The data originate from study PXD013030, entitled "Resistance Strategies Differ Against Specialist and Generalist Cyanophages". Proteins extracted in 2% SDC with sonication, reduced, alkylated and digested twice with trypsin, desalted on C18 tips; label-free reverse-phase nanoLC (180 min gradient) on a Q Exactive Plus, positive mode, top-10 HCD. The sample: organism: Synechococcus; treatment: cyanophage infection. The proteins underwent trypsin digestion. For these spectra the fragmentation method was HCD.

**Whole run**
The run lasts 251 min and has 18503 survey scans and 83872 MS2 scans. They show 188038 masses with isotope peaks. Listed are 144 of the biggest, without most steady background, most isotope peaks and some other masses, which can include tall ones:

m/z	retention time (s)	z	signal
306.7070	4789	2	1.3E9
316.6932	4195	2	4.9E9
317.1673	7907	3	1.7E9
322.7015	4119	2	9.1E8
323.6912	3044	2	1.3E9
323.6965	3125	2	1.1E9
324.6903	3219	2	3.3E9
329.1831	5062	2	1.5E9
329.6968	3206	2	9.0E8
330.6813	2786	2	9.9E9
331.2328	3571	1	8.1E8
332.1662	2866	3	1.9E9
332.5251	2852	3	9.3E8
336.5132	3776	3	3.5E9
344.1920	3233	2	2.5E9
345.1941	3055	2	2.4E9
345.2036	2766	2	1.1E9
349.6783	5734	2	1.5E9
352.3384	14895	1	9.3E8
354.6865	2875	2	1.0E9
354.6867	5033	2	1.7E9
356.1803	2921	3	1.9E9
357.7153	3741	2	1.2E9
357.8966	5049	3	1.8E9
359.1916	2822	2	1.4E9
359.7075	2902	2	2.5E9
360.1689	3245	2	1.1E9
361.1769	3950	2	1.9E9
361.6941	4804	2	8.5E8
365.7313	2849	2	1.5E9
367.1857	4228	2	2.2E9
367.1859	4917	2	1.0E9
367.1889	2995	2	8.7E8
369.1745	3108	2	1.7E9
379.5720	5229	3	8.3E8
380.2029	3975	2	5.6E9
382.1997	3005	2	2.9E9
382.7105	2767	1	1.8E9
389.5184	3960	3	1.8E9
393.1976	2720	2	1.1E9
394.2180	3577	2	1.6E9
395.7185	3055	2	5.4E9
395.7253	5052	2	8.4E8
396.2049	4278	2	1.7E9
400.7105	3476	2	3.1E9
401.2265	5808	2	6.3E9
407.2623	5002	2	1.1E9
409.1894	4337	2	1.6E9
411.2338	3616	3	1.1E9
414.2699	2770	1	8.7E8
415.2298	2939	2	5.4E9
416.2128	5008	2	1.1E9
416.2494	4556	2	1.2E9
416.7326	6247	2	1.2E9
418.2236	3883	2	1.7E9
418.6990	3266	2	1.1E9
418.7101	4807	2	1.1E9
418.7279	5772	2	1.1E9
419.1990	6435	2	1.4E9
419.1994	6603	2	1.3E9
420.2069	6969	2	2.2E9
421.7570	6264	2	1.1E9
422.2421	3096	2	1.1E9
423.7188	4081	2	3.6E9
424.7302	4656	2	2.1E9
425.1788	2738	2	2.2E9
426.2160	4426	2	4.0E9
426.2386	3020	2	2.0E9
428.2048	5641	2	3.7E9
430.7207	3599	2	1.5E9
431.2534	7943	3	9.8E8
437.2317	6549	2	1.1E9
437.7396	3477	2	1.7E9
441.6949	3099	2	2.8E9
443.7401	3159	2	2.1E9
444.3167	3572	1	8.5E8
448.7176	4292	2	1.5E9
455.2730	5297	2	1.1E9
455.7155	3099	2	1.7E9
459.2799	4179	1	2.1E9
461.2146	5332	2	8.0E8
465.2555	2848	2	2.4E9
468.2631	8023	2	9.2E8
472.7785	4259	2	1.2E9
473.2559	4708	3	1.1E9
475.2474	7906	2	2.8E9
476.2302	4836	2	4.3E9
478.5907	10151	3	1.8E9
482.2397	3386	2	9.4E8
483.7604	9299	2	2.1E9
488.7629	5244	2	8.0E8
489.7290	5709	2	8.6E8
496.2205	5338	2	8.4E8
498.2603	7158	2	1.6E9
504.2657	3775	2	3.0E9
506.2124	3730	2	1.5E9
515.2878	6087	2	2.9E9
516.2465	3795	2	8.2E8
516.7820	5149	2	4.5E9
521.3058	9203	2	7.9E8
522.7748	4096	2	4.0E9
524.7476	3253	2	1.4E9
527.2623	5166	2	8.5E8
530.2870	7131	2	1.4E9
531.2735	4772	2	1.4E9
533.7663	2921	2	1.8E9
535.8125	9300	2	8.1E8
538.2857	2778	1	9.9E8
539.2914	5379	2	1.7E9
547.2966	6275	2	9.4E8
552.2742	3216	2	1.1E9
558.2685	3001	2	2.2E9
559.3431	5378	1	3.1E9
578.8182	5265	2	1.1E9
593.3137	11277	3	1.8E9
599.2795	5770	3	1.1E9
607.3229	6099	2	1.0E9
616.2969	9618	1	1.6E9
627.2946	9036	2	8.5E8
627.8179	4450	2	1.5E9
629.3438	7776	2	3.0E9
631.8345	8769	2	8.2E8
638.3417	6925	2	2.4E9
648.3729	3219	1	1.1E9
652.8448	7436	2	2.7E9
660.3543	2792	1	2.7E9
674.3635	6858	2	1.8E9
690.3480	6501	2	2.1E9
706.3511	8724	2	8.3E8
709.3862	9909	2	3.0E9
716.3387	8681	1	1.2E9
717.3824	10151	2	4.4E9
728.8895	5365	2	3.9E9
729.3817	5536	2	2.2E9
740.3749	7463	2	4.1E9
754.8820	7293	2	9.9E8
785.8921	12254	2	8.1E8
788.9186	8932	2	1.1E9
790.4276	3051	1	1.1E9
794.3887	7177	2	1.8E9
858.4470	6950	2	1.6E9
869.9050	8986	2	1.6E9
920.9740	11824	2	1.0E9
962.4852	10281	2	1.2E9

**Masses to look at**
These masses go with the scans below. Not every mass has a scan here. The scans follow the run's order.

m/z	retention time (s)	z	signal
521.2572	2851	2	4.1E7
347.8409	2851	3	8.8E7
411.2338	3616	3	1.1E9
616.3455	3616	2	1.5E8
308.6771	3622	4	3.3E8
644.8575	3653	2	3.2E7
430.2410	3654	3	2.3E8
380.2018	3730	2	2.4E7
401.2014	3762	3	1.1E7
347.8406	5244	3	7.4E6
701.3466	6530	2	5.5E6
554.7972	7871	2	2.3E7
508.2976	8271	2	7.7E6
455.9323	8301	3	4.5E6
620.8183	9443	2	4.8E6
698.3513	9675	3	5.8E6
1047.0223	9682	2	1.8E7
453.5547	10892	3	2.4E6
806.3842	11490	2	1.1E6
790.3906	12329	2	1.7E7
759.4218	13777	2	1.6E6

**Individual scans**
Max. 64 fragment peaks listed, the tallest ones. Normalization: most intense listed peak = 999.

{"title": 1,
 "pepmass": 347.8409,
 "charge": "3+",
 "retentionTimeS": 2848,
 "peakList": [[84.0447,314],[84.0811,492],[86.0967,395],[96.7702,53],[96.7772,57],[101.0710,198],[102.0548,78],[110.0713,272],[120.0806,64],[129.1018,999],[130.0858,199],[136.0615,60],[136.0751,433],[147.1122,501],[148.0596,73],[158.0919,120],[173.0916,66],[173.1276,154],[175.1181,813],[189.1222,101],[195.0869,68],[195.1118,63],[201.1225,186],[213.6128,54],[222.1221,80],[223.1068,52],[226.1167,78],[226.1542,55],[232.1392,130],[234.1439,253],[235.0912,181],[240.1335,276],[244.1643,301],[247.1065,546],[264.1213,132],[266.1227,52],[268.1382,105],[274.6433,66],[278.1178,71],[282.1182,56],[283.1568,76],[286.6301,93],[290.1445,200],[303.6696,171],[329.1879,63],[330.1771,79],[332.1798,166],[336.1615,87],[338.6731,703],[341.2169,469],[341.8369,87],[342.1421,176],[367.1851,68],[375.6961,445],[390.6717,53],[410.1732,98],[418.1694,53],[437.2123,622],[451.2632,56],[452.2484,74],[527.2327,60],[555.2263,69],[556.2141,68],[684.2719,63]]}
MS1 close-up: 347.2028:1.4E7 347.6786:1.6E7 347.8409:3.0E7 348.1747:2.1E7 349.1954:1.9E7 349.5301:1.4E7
Annotation:
y1	147.1122
y2	244.1643
y3	341.2169
y5++	303.6696
y6++	332.1798
y7++	375.6961
y1-H2O	129.1018
y1-NH3	130.0858
y2-H2O	226.1542
y4-H2O	451.2632
y4-NH3	452.2484
y7-NH3++	367.1851
b4-H2O	418.1694
b5-H2O	555.2263
b5-NH3	556.2141
b5-H2O++	278.1178
b6-NH3	684.2719
b7-H2O++	390.6717
a1	101.0710
precursor-H2O+++	341.8369
int. SGH	282.1182
int. SGHQ	410.1732
immonium Q-NH3	84.0447
immonium K-NH3	84.0811
immonium H	110.0713
immonium Y	136.0751
Interpretation: QYSGHQPPK, probability 99%

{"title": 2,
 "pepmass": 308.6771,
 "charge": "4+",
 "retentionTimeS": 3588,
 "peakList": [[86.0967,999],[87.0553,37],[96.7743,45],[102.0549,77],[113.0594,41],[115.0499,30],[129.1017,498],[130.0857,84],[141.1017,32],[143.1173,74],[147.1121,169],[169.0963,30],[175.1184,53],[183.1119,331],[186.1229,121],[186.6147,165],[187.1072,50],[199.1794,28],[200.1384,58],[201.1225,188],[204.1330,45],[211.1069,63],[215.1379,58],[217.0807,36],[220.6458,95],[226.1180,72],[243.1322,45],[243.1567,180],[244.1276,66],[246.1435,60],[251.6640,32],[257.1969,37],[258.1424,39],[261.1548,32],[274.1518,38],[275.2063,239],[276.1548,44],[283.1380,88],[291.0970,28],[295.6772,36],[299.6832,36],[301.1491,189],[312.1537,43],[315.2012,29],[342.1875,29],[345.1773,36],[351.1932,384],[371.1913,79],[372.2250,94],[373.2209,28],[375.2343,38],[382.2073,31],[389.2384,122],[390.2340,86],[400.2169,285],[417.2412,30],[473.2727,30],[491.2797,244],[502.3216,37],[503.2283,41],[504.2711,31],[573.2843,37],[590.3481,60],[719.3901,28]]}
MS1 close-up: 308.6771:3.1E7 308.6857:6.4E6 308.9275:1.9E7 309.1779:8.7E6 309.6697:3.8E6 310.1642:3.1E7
Annotation:
y1	147.1121
y2	275.2063
y3	390.2340
y4	491.2797
y4++	246.1435
y5	590.3481
y5++	295.6772
y6	719.3901
b2	186.1229
b3	301.1491
b4	400.2169
y1-H2O	129.1017
y1-NH3	130.0857
y2-H2O	257.1969
y3-H2O	372.2250
y3-H2O++	186.6147
y3-NH3++	187.1072
y4-H2O	473.2727
y6-H2O++	351.1932
b2-NH3	169.0963
b3-H2O	283.1380
b4-H2O	382.2073
int. VT-H2O	183.1119
int. VT	201.1225
int. IE-CO	215.1379
int. TD	217.0807
int. IE	243.1322
int. KD	244.1276
int. TDK	345.1773
immonium L/I	86.0967
immonium E	102.0549
Interpretation: GKDVIEVTDKK, probability 99%

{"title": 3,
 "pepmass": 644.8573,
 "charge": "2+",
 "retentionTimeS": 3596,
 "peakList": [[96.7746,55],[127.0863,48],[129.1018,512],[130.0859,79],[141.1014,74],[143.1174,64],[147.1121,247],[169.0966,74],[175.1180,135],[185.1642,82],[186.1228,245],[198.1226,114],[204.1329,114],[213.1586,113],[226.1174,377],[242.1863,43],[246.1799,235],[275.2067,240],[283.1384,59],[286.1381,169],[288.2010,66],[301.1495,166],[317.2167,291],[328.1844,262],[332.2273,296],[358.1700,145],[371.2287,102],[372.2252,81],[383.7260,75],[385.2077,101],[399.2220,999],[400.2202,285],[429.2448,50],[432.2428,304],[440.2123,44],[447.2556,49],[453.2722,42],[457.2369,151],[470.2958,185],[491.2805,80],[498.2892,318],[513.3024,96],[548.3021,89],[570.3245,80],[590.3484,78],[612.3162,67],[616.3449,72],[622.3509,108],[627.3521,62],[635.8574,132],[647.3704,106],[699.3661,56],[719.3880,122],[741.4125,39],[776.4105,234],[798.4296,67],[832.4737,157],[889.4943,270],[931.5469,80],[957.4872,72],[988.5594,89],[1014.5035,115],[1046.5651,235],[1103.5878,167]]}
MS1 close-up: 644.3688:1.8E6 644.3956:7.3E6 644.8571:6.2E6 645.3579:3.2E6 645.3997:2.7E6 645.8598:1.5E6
Annotation:
y1	147.1121
y2	332.2273
y3	447.2556
y4	548.3021
y5	647.3704
y6	776.4105
y7	889.4943
y8	988.5594
y9	1103.5878
y10++	616.3449
b2	186.1228
b3	301.1495
b4	400.2202
b5	513.3024
b7	741.4125
b9	957.4872
y1-H2O	129.1018
y1-NH3	130.0859
y3-H2O	429.2448
b2-NH3	169.0966
b3-H2O	283.1384
a4	372.2252
precursor-H2O++	635.8574
int. DVI	328.1844
Interpretation: GKDVIEVTDK[+57.0215]K, probability 50% or GKDVIEVTD[+57.0215]KK, probability 10% or GKDVIE[+57.0215]VTDKK, probability 10%

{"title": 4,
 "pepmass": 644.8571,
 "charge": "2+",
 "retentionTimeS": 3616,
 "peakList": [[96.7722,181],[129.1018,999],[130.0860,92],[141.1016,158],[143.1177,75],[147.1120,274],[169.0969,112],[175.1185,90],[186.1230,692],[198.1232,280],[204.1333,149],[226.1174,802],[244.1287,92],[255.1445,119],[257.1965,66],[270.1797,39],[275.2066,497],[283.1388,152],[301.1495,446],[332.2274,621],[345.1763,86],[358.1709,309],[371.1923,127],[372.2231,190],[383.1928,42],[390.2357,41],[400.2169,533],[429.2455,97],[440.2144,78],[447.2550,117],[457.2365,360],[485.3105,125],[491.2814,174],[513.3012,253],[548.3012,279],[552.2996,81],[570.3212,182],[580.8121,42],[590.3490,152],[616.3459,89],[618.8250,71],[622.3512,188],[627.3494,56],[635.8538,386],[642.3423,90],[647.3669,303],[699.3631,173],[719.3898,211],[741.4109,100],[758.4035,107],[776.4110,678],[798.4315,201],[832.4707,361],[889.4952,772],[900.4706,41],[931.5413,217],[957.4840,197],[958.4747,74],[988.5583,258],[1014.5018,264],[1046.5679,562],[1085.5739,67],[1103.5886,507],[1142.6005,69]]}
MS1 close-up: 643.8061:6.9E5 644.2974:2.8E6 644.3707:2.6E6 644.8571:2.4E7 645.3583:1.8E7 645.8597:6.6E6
Annotation:
y1	147.1120
y2	275.2066
y3	390.2357
y4	491.2814
y5	590.3490
y6	776.4110
y7	889.4952
y8	988.5583
y9	1103.5886
y9++	552.2996
y10++	616.3459
b2	186.1230
b3	301.1495
b4	400.2169
b5	513.3012
b6	699.3631
b7	798.4315
b9	1014.5018
b10	1142.6005
y1-H2O	129.1018
y1-NH3	130.0860
y2-H2O	257.1965
y3-H2O	372.2231
y6-H2O	758.4035
y9-H2O	1085.5739
b2-NH3	169.0969
b3-H2O	283.1388
b4-NH3	383.1928
precursor-H2O++	635.8538
int. KD	244.1287
int. TDK	345.1763
Interpretation: GKDVIE[+57.0215]VTDKK, probability 25% or GKDVIEVTD[+57.0215]KK, probability 25% or GKDVIEVTDK[+57.0215]K, probability 20%

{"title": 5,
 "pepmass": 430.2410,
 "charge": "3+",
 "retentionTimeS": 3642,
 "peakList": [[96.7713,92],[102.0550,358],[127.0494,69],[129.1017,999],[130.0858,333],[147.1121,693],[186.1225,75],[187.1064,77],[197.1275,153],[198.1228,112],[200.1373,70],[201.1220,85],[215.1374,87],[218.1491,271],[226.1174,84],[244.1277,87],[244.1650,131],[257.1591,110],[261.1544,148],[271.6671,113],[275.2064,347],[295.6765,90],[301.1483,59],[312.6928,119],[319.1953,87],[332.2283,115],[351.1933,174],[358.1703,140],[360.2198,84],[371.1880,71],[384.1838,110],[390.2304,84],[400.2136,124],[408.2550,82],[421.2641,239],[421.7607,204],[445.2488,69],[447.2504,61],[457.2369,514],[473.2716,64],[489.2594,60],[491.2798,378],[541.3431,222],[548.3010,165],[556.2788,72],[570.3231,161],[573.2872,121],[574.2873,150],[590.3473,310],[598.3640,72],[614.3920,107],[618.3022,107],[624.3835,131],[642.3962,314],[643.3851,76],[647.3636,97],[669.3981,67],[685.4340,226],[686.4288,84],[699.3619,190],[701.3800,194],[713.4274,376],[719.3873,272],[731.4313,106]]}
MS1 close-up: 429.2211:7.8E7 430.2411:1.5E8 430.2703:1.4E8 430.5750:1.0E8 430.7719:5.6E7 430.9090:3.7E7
Compared with scan 2, this peptide measures about 57.02 Da heavier. Recurring here: scan 2's y1, y2, y3, y4, y5, y5++ and y6. Shifted by that mass: that scan's b3 to 358.1703, b4 to 457.2369.
Annotation:
y1	147.1121
y2	275.2064
y3	390.2304
y4	491.2798
y5	590.3473
y5++	295.6765
y6	719.3873
b3	358.1703
b4	457.2369
b5	570.3231
b6	699.3619
y1-H2O	129.1017
y1-NH3	130.0858
y3-NH3++	187.1064
y4-H2O	473.2716
y6-H2O	701.3800
y6-H2O++	351.1933
b2-NH3	226.1174
immonium E	102.0550
Interpretation: [+57.0215]-GKDVIEVTDKK, probability 60% or GK[+57.0215]DVIEVTDKK, probability 10%

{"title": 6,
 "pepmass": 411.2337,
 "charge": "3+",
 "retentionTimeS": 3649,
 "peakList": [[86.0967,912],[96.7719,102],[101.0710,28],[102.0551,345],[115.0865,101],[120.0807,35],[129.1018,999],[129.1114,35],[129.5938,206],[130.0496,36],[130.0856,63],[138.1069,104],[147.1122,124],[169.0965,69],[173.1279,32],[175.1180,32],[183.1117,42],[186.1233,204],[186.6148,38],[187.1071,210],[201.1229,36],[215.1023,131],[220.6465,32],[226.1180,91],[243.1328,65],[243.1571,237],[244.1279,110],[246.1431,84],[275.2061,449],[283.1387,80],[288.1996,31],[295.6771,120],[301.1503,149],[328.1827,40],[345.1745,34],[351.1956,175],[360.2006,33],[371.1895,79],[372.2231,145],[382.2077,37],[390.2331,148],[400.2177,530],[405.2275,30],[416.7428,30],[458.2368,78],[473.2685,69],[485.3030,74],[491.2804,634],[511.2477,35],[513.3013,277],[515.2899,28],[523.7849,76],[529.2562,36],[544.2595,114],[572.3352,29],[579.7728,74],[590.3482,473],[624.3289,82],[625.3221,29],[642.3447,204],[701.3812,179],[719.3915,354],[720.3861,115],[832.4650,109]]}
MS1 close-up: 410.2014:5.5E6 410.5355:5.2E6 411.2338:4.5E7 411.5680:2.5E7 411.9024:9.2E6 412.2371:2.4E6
Same neutral mass as scan 2, in a different charge state. The peaks in common include that scan's y1, y2, y3, y4, y4++, y5, y5++ and y6.
Annotation:
y1	147.1122
y2	275.2061
y2++	138.1069
y3	390.2331
y4	491.2804
y4++	246.1431
y5	590.3482
y5++	295.6771
y6	719.3915
y6++	360.2006
y7	832.4650
y7++	416.7428
y9++	523.7849
b2	186.1233
b3	301.1503
b4	400.2177
b5	513.3013
b6	642.3447
y1-H2O	129.1018
y1-NH3	130.0856
y2-NH3++	129.5938
y3-H2O	372.2231
y3-H2O++	186.6148
y3-NH3++	187.1071
y4-H2O	473.2685
y5-H2O	572.3352
y6-H2O	701.3812
y6-H2O++	351.1956
b2-NH3	169.0965
b3-H2O	283.1387
b4-H2O	382.2077
b6-H2O	624.3289
b6-NH3	625.3221
a5	485.3030
precursor-H2O+++	405.2275
int. VT-CO	173.1279
int. VT-H2O	183.1117
int. VT	201.1229
int. DV	215.1023
int. IE	243.1328
int. KD	244.1279
int. DVI	328.1827
int. TDK	345.1745
immonium L/I	86.0967
immonium E	102.0551
Interpretation: GKDVIEVTDKK, probability 99%

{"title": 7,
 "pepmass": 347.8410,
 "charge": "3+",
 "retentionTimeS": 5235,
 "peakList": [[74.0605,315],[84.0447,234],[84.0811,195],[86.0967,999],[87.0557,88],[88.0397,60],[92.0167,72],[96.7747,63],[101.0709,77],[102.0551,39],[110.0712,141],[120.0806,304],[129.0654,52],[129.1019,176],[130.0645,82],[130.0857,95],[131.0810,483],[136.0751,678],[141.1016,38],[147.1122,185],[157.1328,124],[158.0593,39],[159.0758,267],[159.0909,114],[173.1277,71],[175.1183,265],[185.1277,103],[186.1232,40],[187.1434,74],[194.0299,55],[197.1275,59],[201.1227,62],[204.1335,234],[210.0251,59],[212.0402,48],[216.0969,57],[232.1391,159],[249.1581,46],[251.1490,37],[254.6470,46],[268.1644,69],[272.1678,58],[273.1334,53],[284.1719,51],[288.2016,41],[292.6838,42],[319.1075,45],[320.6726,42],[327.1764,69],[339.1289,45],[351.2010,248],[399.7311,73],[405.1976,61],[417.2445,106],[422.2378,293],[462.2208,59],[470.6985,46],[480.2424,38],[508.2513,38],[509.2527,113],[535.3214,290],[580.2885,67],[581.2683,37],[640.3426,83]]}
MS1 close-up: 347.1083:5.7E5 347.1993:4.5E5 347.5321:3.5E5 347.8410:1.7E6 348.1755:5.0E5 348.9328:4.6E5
Annotation:
y1	147.1122
y1++	74.0605
y2	284.1719
y5	640.3426
y5++	320.6726
b2	216.0969
y1-H2O	129.1019
y1-NH3	130.0857
y4-NH3++	254.6470
y6-NH3++	405.1976
y7-NH3++	462.2208
immonium Q-NH3	84.0447
immonium K-NH3	84.0811
immonium L/I	86.0967
immonium N	87.0557
immonium D	88.0397
immonium Q	101.0709
immonium H	110.0712
immonium W	159.0909
Interpretation: TNWDQLHK, probability 98%

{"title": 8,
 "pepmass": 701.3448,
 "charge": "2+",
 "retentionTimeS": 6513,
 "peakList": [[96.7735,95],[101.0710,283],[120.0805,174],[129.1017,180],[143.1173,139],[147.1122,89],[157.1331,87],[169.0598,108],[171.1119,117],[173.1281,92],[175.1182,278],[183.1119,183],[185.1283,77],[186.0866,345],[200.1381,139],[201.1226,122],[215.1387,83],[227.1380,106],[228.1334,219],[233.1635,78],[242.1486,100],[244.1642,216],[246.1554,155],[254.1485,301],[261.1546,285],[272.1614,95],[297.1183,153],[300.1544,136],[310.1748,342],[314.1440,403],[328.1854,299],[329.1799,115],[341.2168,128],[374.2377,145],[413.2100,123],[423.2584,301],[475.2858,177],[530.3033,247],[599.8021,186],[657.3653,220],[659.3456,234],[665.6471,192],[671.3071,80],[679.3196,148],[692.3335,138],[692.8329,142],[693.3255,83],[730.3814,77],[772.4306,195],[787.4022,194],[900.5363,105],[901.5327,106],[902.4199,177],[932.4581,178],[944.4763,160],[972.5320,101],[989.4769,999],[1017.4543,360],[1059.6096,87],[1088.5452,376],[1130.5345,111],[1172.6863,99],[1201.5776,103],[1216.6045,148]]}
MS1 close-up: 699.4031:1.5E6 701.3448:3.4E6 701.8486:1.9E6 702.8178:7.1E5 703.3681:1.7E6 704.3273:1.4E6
Annotation:
y1	175.1182
y5	530.3033
y6	659.3456
y7	772.4306
y8	932.4581
y9	989.4769
y10	1088.5452
y11	1216.6045
b2	186.0866
b3	314.1440
b4	413.2100
y11-H2O++	599.8021
b2-NH3	169.0598
b3-NH3	297.1183
precursor-H2O++	692.3335
precursor-NH3++	692.8329
int. IEG	300.1544
immonium Q	101.0710
Interpretation: GQQVGC[+57.0215]IEGANLR, probability 99%

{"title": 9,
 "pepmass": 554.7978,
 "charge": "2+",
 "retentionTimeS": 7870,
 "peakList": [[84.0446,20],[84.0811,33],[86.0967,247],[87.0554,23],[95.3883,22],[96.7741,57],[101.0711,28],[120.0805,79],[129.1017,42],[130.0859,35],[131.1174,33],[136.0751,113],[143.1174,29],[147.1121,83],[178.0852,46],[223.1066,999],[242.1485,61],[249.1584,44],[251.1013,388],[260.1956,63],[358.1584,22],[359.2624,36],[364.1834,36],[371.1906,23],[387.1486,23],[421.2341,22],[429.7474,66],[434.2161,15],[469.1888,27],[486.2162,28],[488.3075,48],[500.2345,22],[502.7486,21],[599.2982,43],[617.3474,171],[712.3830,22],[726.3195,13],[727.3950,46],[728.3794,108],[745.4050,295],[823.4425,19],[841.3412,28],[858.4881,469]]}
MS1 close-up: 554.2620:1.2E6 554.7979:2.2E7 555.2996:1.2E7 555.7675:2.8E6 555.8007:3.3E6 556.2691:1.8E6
Annotation:
y1	147.1121
y2	260.1956
y3	359.2624
y4	488.3075
y5	617.3474
y6	745.4050
y7	858.4881
y7++	429.7474
b2	251.1013
b3	364.1834
y1-H2O	129.1017
y1-NH3	130.0859
y6-H2O	727.3950
y6-NH3	728.3794
y7-NH3++	421.2341
a2	223.1066
int. LQ	242.1485
int. EEV	358.1584
int. LQE	371.1906
int. QEE	387.1486
int. QEEV	486.2162
int. LQEE	500.2345
immonium E-H2O	84.0446
immonium K-NH3	84.0811
immonium L/I	86.0967
immonium Q	101.0711
immonium Y	136.0751
Interpretation: SYLQEEVLK, probability 99%

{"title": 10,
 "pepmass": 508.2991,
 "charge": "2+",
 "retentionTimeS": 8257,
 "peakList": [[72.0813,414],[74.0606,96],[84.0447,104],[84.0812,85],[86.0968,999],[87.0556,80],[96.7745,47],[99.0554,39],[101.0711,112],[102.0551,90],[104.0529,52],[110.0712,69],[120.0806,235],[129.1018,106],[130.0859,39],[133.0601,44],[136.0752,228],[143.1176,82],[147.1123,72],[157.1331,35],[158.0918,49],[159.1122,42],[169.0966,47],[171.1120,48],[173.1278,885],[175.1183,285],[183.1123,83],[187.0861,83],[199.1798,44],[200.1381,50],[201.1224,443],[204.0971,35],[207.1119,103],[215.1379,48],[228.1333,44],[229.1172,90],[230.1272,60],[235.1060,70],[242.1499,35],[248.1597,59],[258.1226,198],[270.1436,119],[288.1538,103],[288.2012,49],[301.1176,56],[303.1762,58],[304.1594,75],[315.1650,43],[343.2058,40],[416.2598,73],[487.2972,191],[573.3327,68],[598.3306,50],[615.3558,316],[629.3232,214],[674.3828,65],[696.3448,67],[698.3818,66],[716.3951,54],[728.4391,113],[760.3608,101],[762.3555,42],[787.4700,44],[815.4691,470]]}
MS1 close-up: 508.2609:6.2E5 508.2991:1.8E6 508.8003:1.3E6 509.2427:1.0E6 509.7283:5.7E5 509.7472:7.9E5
Annotation:
y1	175.1183
y2	303.1762
y3	416.2598
y4	487.2972
y5	615.3558
y6	728.4391
y7	815.4691
b2	201.1224
b3	288.1538
y1-NH3	158.0918
y5-NH3	598.3306
b2-H2O	183.1123
b3-H2O	270.1436
a2	173.1278
int. LQ	242.1499
immonium Q-NH3	84.0447
immonium L/I	86.0968
immonium Q	101.0711
Interpretation: SLSLQALQR, probability 99%

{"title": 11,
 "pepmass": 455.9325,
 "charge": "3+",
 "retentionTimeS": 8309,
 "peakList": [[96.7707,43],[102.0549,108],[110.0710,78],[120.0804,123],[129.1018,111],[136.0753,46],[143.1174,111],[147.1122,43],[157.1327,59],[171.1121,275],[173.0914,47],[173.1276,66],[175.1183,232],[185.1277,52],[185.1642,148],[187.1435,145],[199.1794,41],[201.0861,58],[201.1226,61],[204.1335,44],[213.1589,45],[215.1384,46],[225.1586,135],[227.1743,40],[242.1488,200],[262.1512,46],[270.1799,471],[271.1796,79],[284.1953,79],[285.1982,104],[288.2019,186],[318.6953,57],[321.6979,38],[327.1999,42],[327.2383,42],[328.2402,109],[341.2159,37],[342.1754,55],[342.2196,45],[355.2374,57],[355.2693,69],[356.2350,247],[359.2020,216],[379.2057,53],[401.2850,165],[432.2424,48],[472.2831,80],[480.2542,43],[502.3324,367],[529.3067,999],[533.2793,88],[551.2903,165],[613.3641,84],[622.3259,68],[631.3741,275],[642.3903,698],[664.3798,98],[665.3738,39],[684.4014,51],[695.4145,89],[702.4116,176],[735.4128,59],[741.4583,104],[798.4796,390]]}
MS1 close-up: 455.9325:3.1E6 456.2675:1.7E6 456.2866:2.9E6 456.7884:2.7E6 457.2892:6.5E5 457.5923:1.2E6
Annotation:
y1	175.1183
y2	288.2019
y3	401.2850
y4	502.3324
y5	631.3741
y6	702.4116
b2	242.1488
b3	379.2057
b4	480.2542
b5	551.2903
b6	664.3798
b7	735.4128
y5-H2O	613.3641
y6-H2O	684.4014
b5-H2O	533.2793
b7-H2O++	359.2020
immonium E	102.0549
immonium H	110.0710
Interpretation: IQHTALAETLLR, probability 99%

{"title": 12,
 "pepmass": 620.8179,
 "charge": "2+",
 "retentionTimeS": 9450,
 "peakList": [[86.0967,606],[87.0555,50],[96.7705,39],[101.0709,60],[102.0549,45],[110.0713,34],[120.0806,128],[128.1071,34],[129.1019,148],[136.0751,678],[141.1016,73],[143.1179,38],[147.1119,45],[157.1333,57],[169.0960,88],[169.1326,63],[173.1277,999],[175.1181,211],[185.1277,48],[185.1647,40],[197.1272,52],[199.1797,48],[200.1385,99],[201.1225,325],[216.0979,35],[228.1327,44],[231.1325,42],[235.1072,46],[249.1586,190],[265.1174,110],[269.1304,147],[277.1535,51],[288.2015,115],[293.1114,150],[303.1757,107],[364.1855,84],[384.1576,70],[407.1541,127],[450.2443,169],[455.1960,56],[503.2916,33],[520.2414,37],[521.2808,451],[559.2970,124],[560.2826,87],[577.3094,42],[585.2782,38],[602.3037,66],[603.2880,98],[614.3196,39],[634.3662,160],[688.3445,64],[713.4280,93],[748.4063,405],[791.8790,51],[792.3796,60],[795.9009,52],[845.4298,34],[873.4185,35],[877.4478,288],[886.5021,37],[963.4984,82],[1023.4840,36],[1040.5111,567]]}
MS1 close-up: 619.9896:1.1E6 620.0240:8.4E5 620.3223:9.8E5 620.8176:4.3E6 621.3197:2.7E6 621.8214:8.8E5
Annotation:
y1	175.1181
y3	303.1757
y4	450.2443
y5	521.2808
y6	634.3662
y7	748.4063
y8	877.4478
y9	1040.5111
b2	201.1225
b3	364.1855
y9-NH3	1023.4840
a2	173.1277
int. IA-CO	157.1333
int. IA	185.1277
int. NI-CO	200.1385
int. NI	228.1327
int. IY-CO	249.1586
int. YE-CO	265.1174
int. IY	277.1535
int. YE	293.1114
int. YEN	407.1541
int. IYEN	520.2414
immonium L/I	86.0967
immonium N	87.0555
immonium E	102.0549
immonium F	120.0806
immonium Y	136.0751
Interpretation: SIYENIAFGAR, probability 99%

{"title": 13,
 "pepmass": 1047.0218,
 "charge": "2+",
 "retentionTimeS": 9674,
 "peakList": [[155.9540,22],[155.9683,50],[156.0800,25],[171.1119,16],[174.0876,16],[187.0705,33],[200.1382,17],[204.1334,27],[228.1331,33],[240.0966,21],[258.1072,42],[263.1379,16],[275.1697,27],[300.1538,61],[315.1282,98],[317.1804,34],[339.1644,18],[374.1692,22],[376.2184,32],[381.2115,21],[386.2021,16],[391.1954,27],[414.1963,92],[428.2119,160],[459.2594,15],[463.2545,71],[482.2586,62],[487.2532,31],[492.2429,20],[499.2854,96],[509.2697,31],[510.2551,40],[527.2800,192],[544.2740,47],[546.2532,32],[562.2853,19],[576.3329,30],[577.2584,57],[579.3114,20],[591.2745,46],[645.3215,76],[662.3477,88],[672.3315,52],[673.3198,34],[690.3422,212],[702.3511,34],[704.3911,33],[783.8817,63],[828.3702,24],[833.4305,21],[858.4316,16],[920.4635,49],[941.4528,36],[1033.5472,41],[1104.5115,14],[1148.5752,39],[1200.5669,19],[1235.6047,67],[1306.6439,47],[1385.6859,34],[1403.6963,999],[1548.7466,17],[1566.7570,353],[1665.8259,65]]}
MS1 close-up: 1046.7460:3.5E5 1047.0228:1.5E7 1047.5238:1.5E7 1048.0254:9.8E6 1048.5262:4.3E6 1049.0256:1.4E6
Annotation:
y2	204.1334
y3	275.1697
y4	376.2184
y6	576.3329
y7	704.3911
y8	833.4305
y9	920.4635
y10	1033.5472
y11	1148.5752
y12	1235.6047
y13	1306.6439
y14	1403.6963
y14++	702.3511
y15	1566.7570
y15++	783.8817
y16	1665.8259
b2	171.1119
b3	300.1538
b4	428.2119
b5	527.2800
b6	690.3422
b8	858.4316
y14-H2O	1385.6859
y15-H2O	1548.7466
b5-H2O	509.2697
b5-NH3	510.2551
b6-H2O	672.3315
b6-NH3	673.3198
a5	499.2854
a6	662.3477
int. GE	187.0705
int. QV-CO	200.1382
int. QV	228.1331
int. EQ-H2O	240.0966
int. EQ	258.1072
int. VY	263.1379
int. GEQ	315.1282
int. QVY	391.1954
int. GEQV	414.1963
Interpretation: LGEQVYPASDLSEQISTAGK, probability 99%

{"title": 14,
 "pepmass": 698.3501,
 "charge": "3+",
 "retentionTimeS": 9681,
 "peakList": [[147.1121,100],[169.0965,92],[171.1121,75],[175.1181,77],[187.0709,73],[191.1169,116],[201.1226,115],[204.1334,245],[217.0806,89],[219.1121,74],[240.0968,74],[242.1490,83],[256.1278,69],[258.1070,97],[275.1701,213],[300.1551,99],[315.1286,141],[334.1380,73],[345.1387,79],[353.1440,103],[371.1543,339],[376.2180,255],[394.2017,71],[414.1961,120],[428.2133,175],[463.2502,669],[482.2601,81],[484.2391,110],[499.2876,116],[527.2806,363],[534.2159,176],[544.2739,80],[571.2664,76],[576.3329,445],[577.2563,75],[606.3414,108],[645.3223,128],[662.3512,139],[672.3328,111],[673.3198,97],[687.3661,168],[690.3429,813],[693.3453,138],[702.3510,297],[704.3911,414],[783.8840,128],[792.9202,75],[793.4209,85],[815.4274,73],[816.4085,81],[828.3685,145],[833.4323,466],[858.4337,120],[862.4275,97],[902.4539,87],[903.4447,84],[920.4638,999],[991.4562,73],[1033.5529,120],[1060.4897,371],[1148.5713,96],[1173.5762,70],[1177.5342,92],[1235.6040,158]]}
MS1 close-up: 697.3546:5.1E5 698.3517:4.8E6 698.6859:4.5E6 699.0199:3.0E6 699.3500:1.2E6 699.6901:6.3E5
Same neutral mass as scan 13, in a different charge state and at about the same time. Shared peaks include that scan's y7, y8, y9, y10, y11, y12, y14++ and y15++.
Annotation:
y1	147.1121
y2	204.1334
y3	275.1701
y4	376.2180
y5	463.2502
y6	576.3329
y7	704.3911
y8	833.4323
y9	920.4638
y10	1033.5529
y11	1148.5713
y12	1235.6040
y14++	702.3510
y15++	783.8840
b2	171.1121
b3	300.1551
b4	428.2133
b5	527.2806
b6	690.3429
b8	858.4337
b10	1060.4897
b11	1173.5762
y7-NH3	687.3661
y8-H2O	815.4274
y8-NH3	816.4085
y9-H2O	902.4539
y9-NH3	903.4447
y14-H2O++	693.3453
b6-H2O	672.3328
b6-NH3	673.3198
a5	499.2876
a6	662.3512
int. PA	169.0965
int. GE	187.0709
int. LS	201.1226
int. SE	217.0806
int. EQ-H2O	240.0968
int. QI	242.1490
int. PAS	256.1278
int. EQ	258.1070
int. GEQ	315.1286
int. SEQ	345.1387
int. PASD	371.1543
int. GEQV	414.1961
int. PASDL	484.2391
int. PASDLS	571.2664
Interpretation: LGEQVYPASDLSEQISTAGK, probability 99%

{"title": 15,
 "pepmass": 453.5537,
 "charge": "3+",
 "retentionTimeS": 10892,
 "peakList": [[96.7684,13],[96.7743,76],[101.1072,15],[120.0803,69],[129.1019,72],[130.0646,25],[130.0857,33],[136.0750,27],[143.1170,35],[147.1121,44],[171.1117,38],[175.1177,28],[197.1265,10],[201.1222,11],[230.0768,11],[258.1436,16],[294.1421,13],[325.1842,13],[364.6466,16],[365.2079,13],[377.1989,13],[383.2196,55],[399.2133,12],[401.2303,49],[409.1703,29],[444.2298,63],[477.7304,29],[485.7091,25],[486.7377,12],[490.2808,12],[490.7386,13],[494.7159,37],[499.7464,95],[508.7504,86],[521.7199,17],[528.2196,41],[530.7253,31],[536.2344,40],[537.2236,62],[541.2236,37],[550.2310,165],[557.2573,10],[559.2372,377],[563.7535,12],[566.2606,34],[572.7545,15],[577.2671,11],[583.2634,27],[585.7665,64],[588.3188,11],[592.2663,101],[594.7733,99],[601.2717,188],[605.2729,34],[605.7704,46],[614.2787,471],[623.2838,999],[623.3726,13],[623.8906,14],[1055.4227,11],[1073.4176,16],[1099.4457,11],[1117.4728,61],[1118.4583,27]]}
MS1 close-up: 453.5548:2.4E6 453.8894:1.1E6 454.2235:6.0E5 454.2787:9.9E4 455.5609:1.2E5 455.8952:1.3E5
Annotation:
y1	147.1121
y3	377.1989
y4	490.2808
y8++	508.7504
y9++	566.2606
y10++	594.7733
y11++	623.2838
b2	171.1117
y1-H2O	129.1019
y1-NH3	130.0857
y2-H2O	258.1436
y8-H2O++	499.7464
y9-H2O++	557.2573
y10-H2O++	585.7665
y11-H2O++	614.2787
a2	143.1170
int. GGD	230.0768
immonium K	101.1072
immonium F	120.0803
Interpretation: LGGDEFVLLTEK, carrying a calcium ion in place of two protons (+37.947 Da) at an undetermined site, probability 90%

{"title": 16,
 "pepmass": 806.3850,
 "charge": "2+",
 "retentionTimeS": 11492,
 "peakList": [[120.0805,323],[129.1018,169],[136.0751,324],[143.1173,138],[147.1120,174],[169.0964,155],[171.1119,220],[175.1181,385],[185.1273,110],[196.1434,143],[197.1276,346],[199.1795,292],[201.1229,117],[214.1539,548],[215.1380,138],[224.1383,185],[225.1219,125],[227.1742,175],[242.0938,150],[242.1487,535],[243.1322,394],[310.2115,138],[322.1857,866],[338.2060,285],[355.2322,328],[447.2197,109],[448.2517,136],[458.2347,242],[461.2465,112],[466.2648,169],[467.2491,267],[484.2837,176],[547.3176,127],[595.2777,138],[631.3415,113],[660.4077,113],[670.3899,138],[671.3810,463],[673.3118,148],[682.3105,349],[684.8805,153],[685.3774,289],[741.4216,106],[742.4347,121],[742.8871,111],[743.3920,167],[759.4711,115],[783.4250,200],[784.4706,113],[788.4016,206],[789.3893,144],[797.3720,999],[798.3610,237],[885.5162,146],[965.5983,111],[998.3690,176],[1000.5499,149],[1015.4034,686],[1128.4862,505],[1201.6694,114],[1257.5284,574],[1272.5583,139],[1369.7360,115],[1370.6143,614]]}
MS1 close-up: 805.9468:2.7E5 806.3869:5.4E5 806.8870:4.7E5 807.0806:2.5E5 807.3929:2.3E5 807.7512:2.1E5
Annotation:
y1	175.1181
y2	322.1857
y5	595.2777
y6	682.3105
y8	1015.4034
y9	1128.4862
y10	1257.5284
y11	1370.6143
b2	242.1487
b3	355.2322
b2-H2O	224.1383
b2-NH3	225.1219
b3-NH3	338.2060
b4-H2O	466.2648
b4-NH3	467.2491
b11-H2O	1272.5583
a2	214.1539
precursor-H2O++	797.3720
int. LL-CO	199.1795
int. LE-CO	215.1380
int. LL	227.1742
int. LE	243.1322
immonium F	120.0805
Interpretation: QLLEIW[+31.9898]DSSADFR, probability 85%

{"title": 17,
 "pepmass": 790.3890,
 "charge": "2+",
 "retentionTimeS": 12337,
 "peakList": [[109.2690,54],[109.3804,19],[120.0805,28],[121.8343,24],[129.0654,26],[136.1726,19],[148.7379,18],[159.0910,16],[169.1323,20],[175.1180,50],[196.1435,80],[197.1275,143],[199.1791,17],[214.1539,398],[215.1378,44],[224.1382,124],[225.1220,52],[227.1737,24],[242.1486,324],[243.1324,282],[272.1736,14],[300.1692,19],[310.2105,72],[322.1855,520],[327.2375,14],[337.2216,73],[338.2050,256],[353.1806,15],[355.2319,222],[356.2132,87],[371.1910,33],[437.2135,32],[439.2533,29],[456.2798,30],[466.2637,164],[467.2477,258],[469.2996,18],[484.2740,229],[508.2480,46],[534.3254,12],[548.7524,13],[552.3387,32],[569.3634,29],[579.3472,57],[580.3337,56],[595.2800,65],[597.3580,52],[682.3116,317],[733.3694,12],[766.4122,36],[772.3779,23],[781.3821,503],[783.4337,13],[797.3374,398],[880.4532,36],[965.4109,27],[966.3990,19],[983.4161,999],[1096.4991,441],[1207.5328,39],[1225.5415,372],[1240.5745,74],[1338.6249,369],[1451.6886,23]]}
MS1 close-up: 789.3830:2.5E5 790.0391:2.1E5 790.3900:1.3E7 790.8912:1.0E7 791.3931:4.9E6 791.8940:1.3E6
Compared with scan 16, the neutral mass is about 31.99 Da lighter. Shared peaks include that scan's b2, b3, y1, y2, y5 and y6. Moved by the same mass: that scan's y8 to 983.4161, y9 to 1096.4991, y10 to 1225.5415, y11 to 1338.6249.
Annotation:
y1	175.1180
y2	322.1855
y3	437.2135
y4	508.2480
y5	595.2800
y6	682.3116
y7	797.3374
y8	983.4161
y9	1096.4991
y9++	548.7524
y10	1225.5415
y11	1338.6249
b2	242.1486
b3	355.2319
b4	484.2740
b5	597.3580
b6	783.4337
y8-H2O	965.4109
y10-H2O	1207.5328
b2-H2O	224.1382
b2-NH3	225.1220
b3-H2O	337.2216
b3-NH3	338.2050
b4-H2O	466.2637
b4-NH3	467.2477
b5-H2O	579.3472
b5-NH3	580.3337
b6-NH3	766.4122
b7-H2O	880.4532
b11-H2O	1240.5745
a2	214.1539
a3	327.2375
a4	456.2798
a5	569.3634
precursor-H2O++	781.3821
int. LL-CO	199.1791
int. LE-CO	215.1378
int. LL	227.1737
int. LE	243.1324
int. IW-CO	272.1736
int. IW	300.1692
int. LLE	356.2132
int. LLEI	469.2996
immonium F	120.0805
immonium W	159.0910
Interpretation: QLLEIWDSSADFR, probability 99%

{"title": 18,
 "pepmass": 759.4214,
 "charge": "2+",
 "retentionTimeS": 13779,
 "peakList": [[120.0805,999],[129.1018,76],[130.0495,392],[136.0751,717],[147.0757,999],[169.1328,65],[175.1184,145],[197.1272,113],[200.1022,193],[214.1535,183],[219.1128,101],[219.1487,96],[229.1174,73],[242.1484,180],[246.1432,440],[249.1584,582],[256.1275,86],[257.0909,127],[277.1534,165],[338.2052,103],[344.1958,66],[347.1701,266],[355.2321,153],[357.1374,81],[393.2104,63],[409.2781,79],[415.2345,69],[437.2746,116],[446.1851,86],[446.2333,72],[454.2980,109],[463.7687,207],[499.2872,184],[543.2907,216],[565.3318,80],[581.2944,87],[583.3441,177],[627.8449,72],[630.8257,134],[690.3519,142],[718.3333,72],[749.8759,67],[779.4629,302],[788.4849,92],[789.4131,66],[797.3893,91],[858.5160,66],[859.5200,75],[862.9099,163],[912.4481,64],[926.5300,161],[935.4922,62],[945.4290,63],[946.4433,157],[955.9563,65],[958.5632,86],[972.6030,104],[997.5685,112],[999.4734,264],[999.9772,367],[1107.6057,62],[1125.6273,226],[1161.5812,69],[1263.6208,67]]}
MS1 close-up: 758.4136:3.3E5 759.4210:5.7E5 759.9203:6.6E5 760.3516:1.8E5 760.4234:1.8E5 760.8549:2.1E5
Annotation:
y1	147.0757
y2	246.1432
y3	393.2104
y8	935.4922
b2	242.1484
b3	355.2321
b4	454.2980
b5	583.3441
b7	779.4629
b8	926.5300
b9	997.5685
b10	1125.6273
y1-NH3	130.0495
y2-NH3	229.1174
b3-NH3	338.2052
b4-NH3	437.2746
b5-H2O	565.3318
b10-H2O	1107.6057
a2	214.1535
int. PV-CO	169.1328
int. PV	197.1272
int. AQ	200.1022
int. FA	219.1128
int. PVF	344.1958
int. FAQ	347.1701
int. PVFA	415.2345
int. PVFAQ	543.2907
immonium F	120.0805
Interpretation: QILVEPVFAQFVQ, probability 99%

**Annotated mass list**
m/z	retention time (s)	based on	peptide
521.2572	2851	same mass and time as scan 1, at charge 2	QYSGHQPPK
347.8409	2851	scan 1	QYSGHQPPK
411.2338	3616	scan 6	GKDVIEVTDKK
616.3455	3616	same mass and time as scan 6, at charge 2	GKDVIEVTDKK
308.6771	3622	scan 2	GKDVIEVTDKK
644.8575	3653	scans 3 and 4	GKDVIEVTDK[+57.0215]K (only a guess)
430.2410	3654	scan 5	[+57.0215]-GKDVIEVTDKK (uncertain)
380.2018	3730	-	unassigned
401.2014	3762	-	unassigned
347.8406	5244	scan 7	TNWDQLHK
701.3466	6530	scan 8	GQQVGC[+57.0215]IEGANLR
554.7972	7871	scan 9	SYLQEEVLK
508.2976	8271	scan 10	SLSLQALQR
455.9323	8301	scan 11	IQHTALAETLLR
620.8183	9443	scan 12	SIYENIAFGAR
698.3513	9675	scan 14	LGEQVYPASDLSEQISTAGK
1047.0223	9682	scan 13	LGEQVYPASDLSEQISTAGK
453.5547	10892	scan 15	LGGDEFVLLTEK + a calcium ion in place of two protons (+37.947 Da) (site open)
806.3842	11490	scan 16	QLLEIW[+31.9898]DSSADFR
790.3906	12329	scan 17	QLLEIWDSSADFR
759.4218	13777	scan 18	QILVEPVFAQFVQ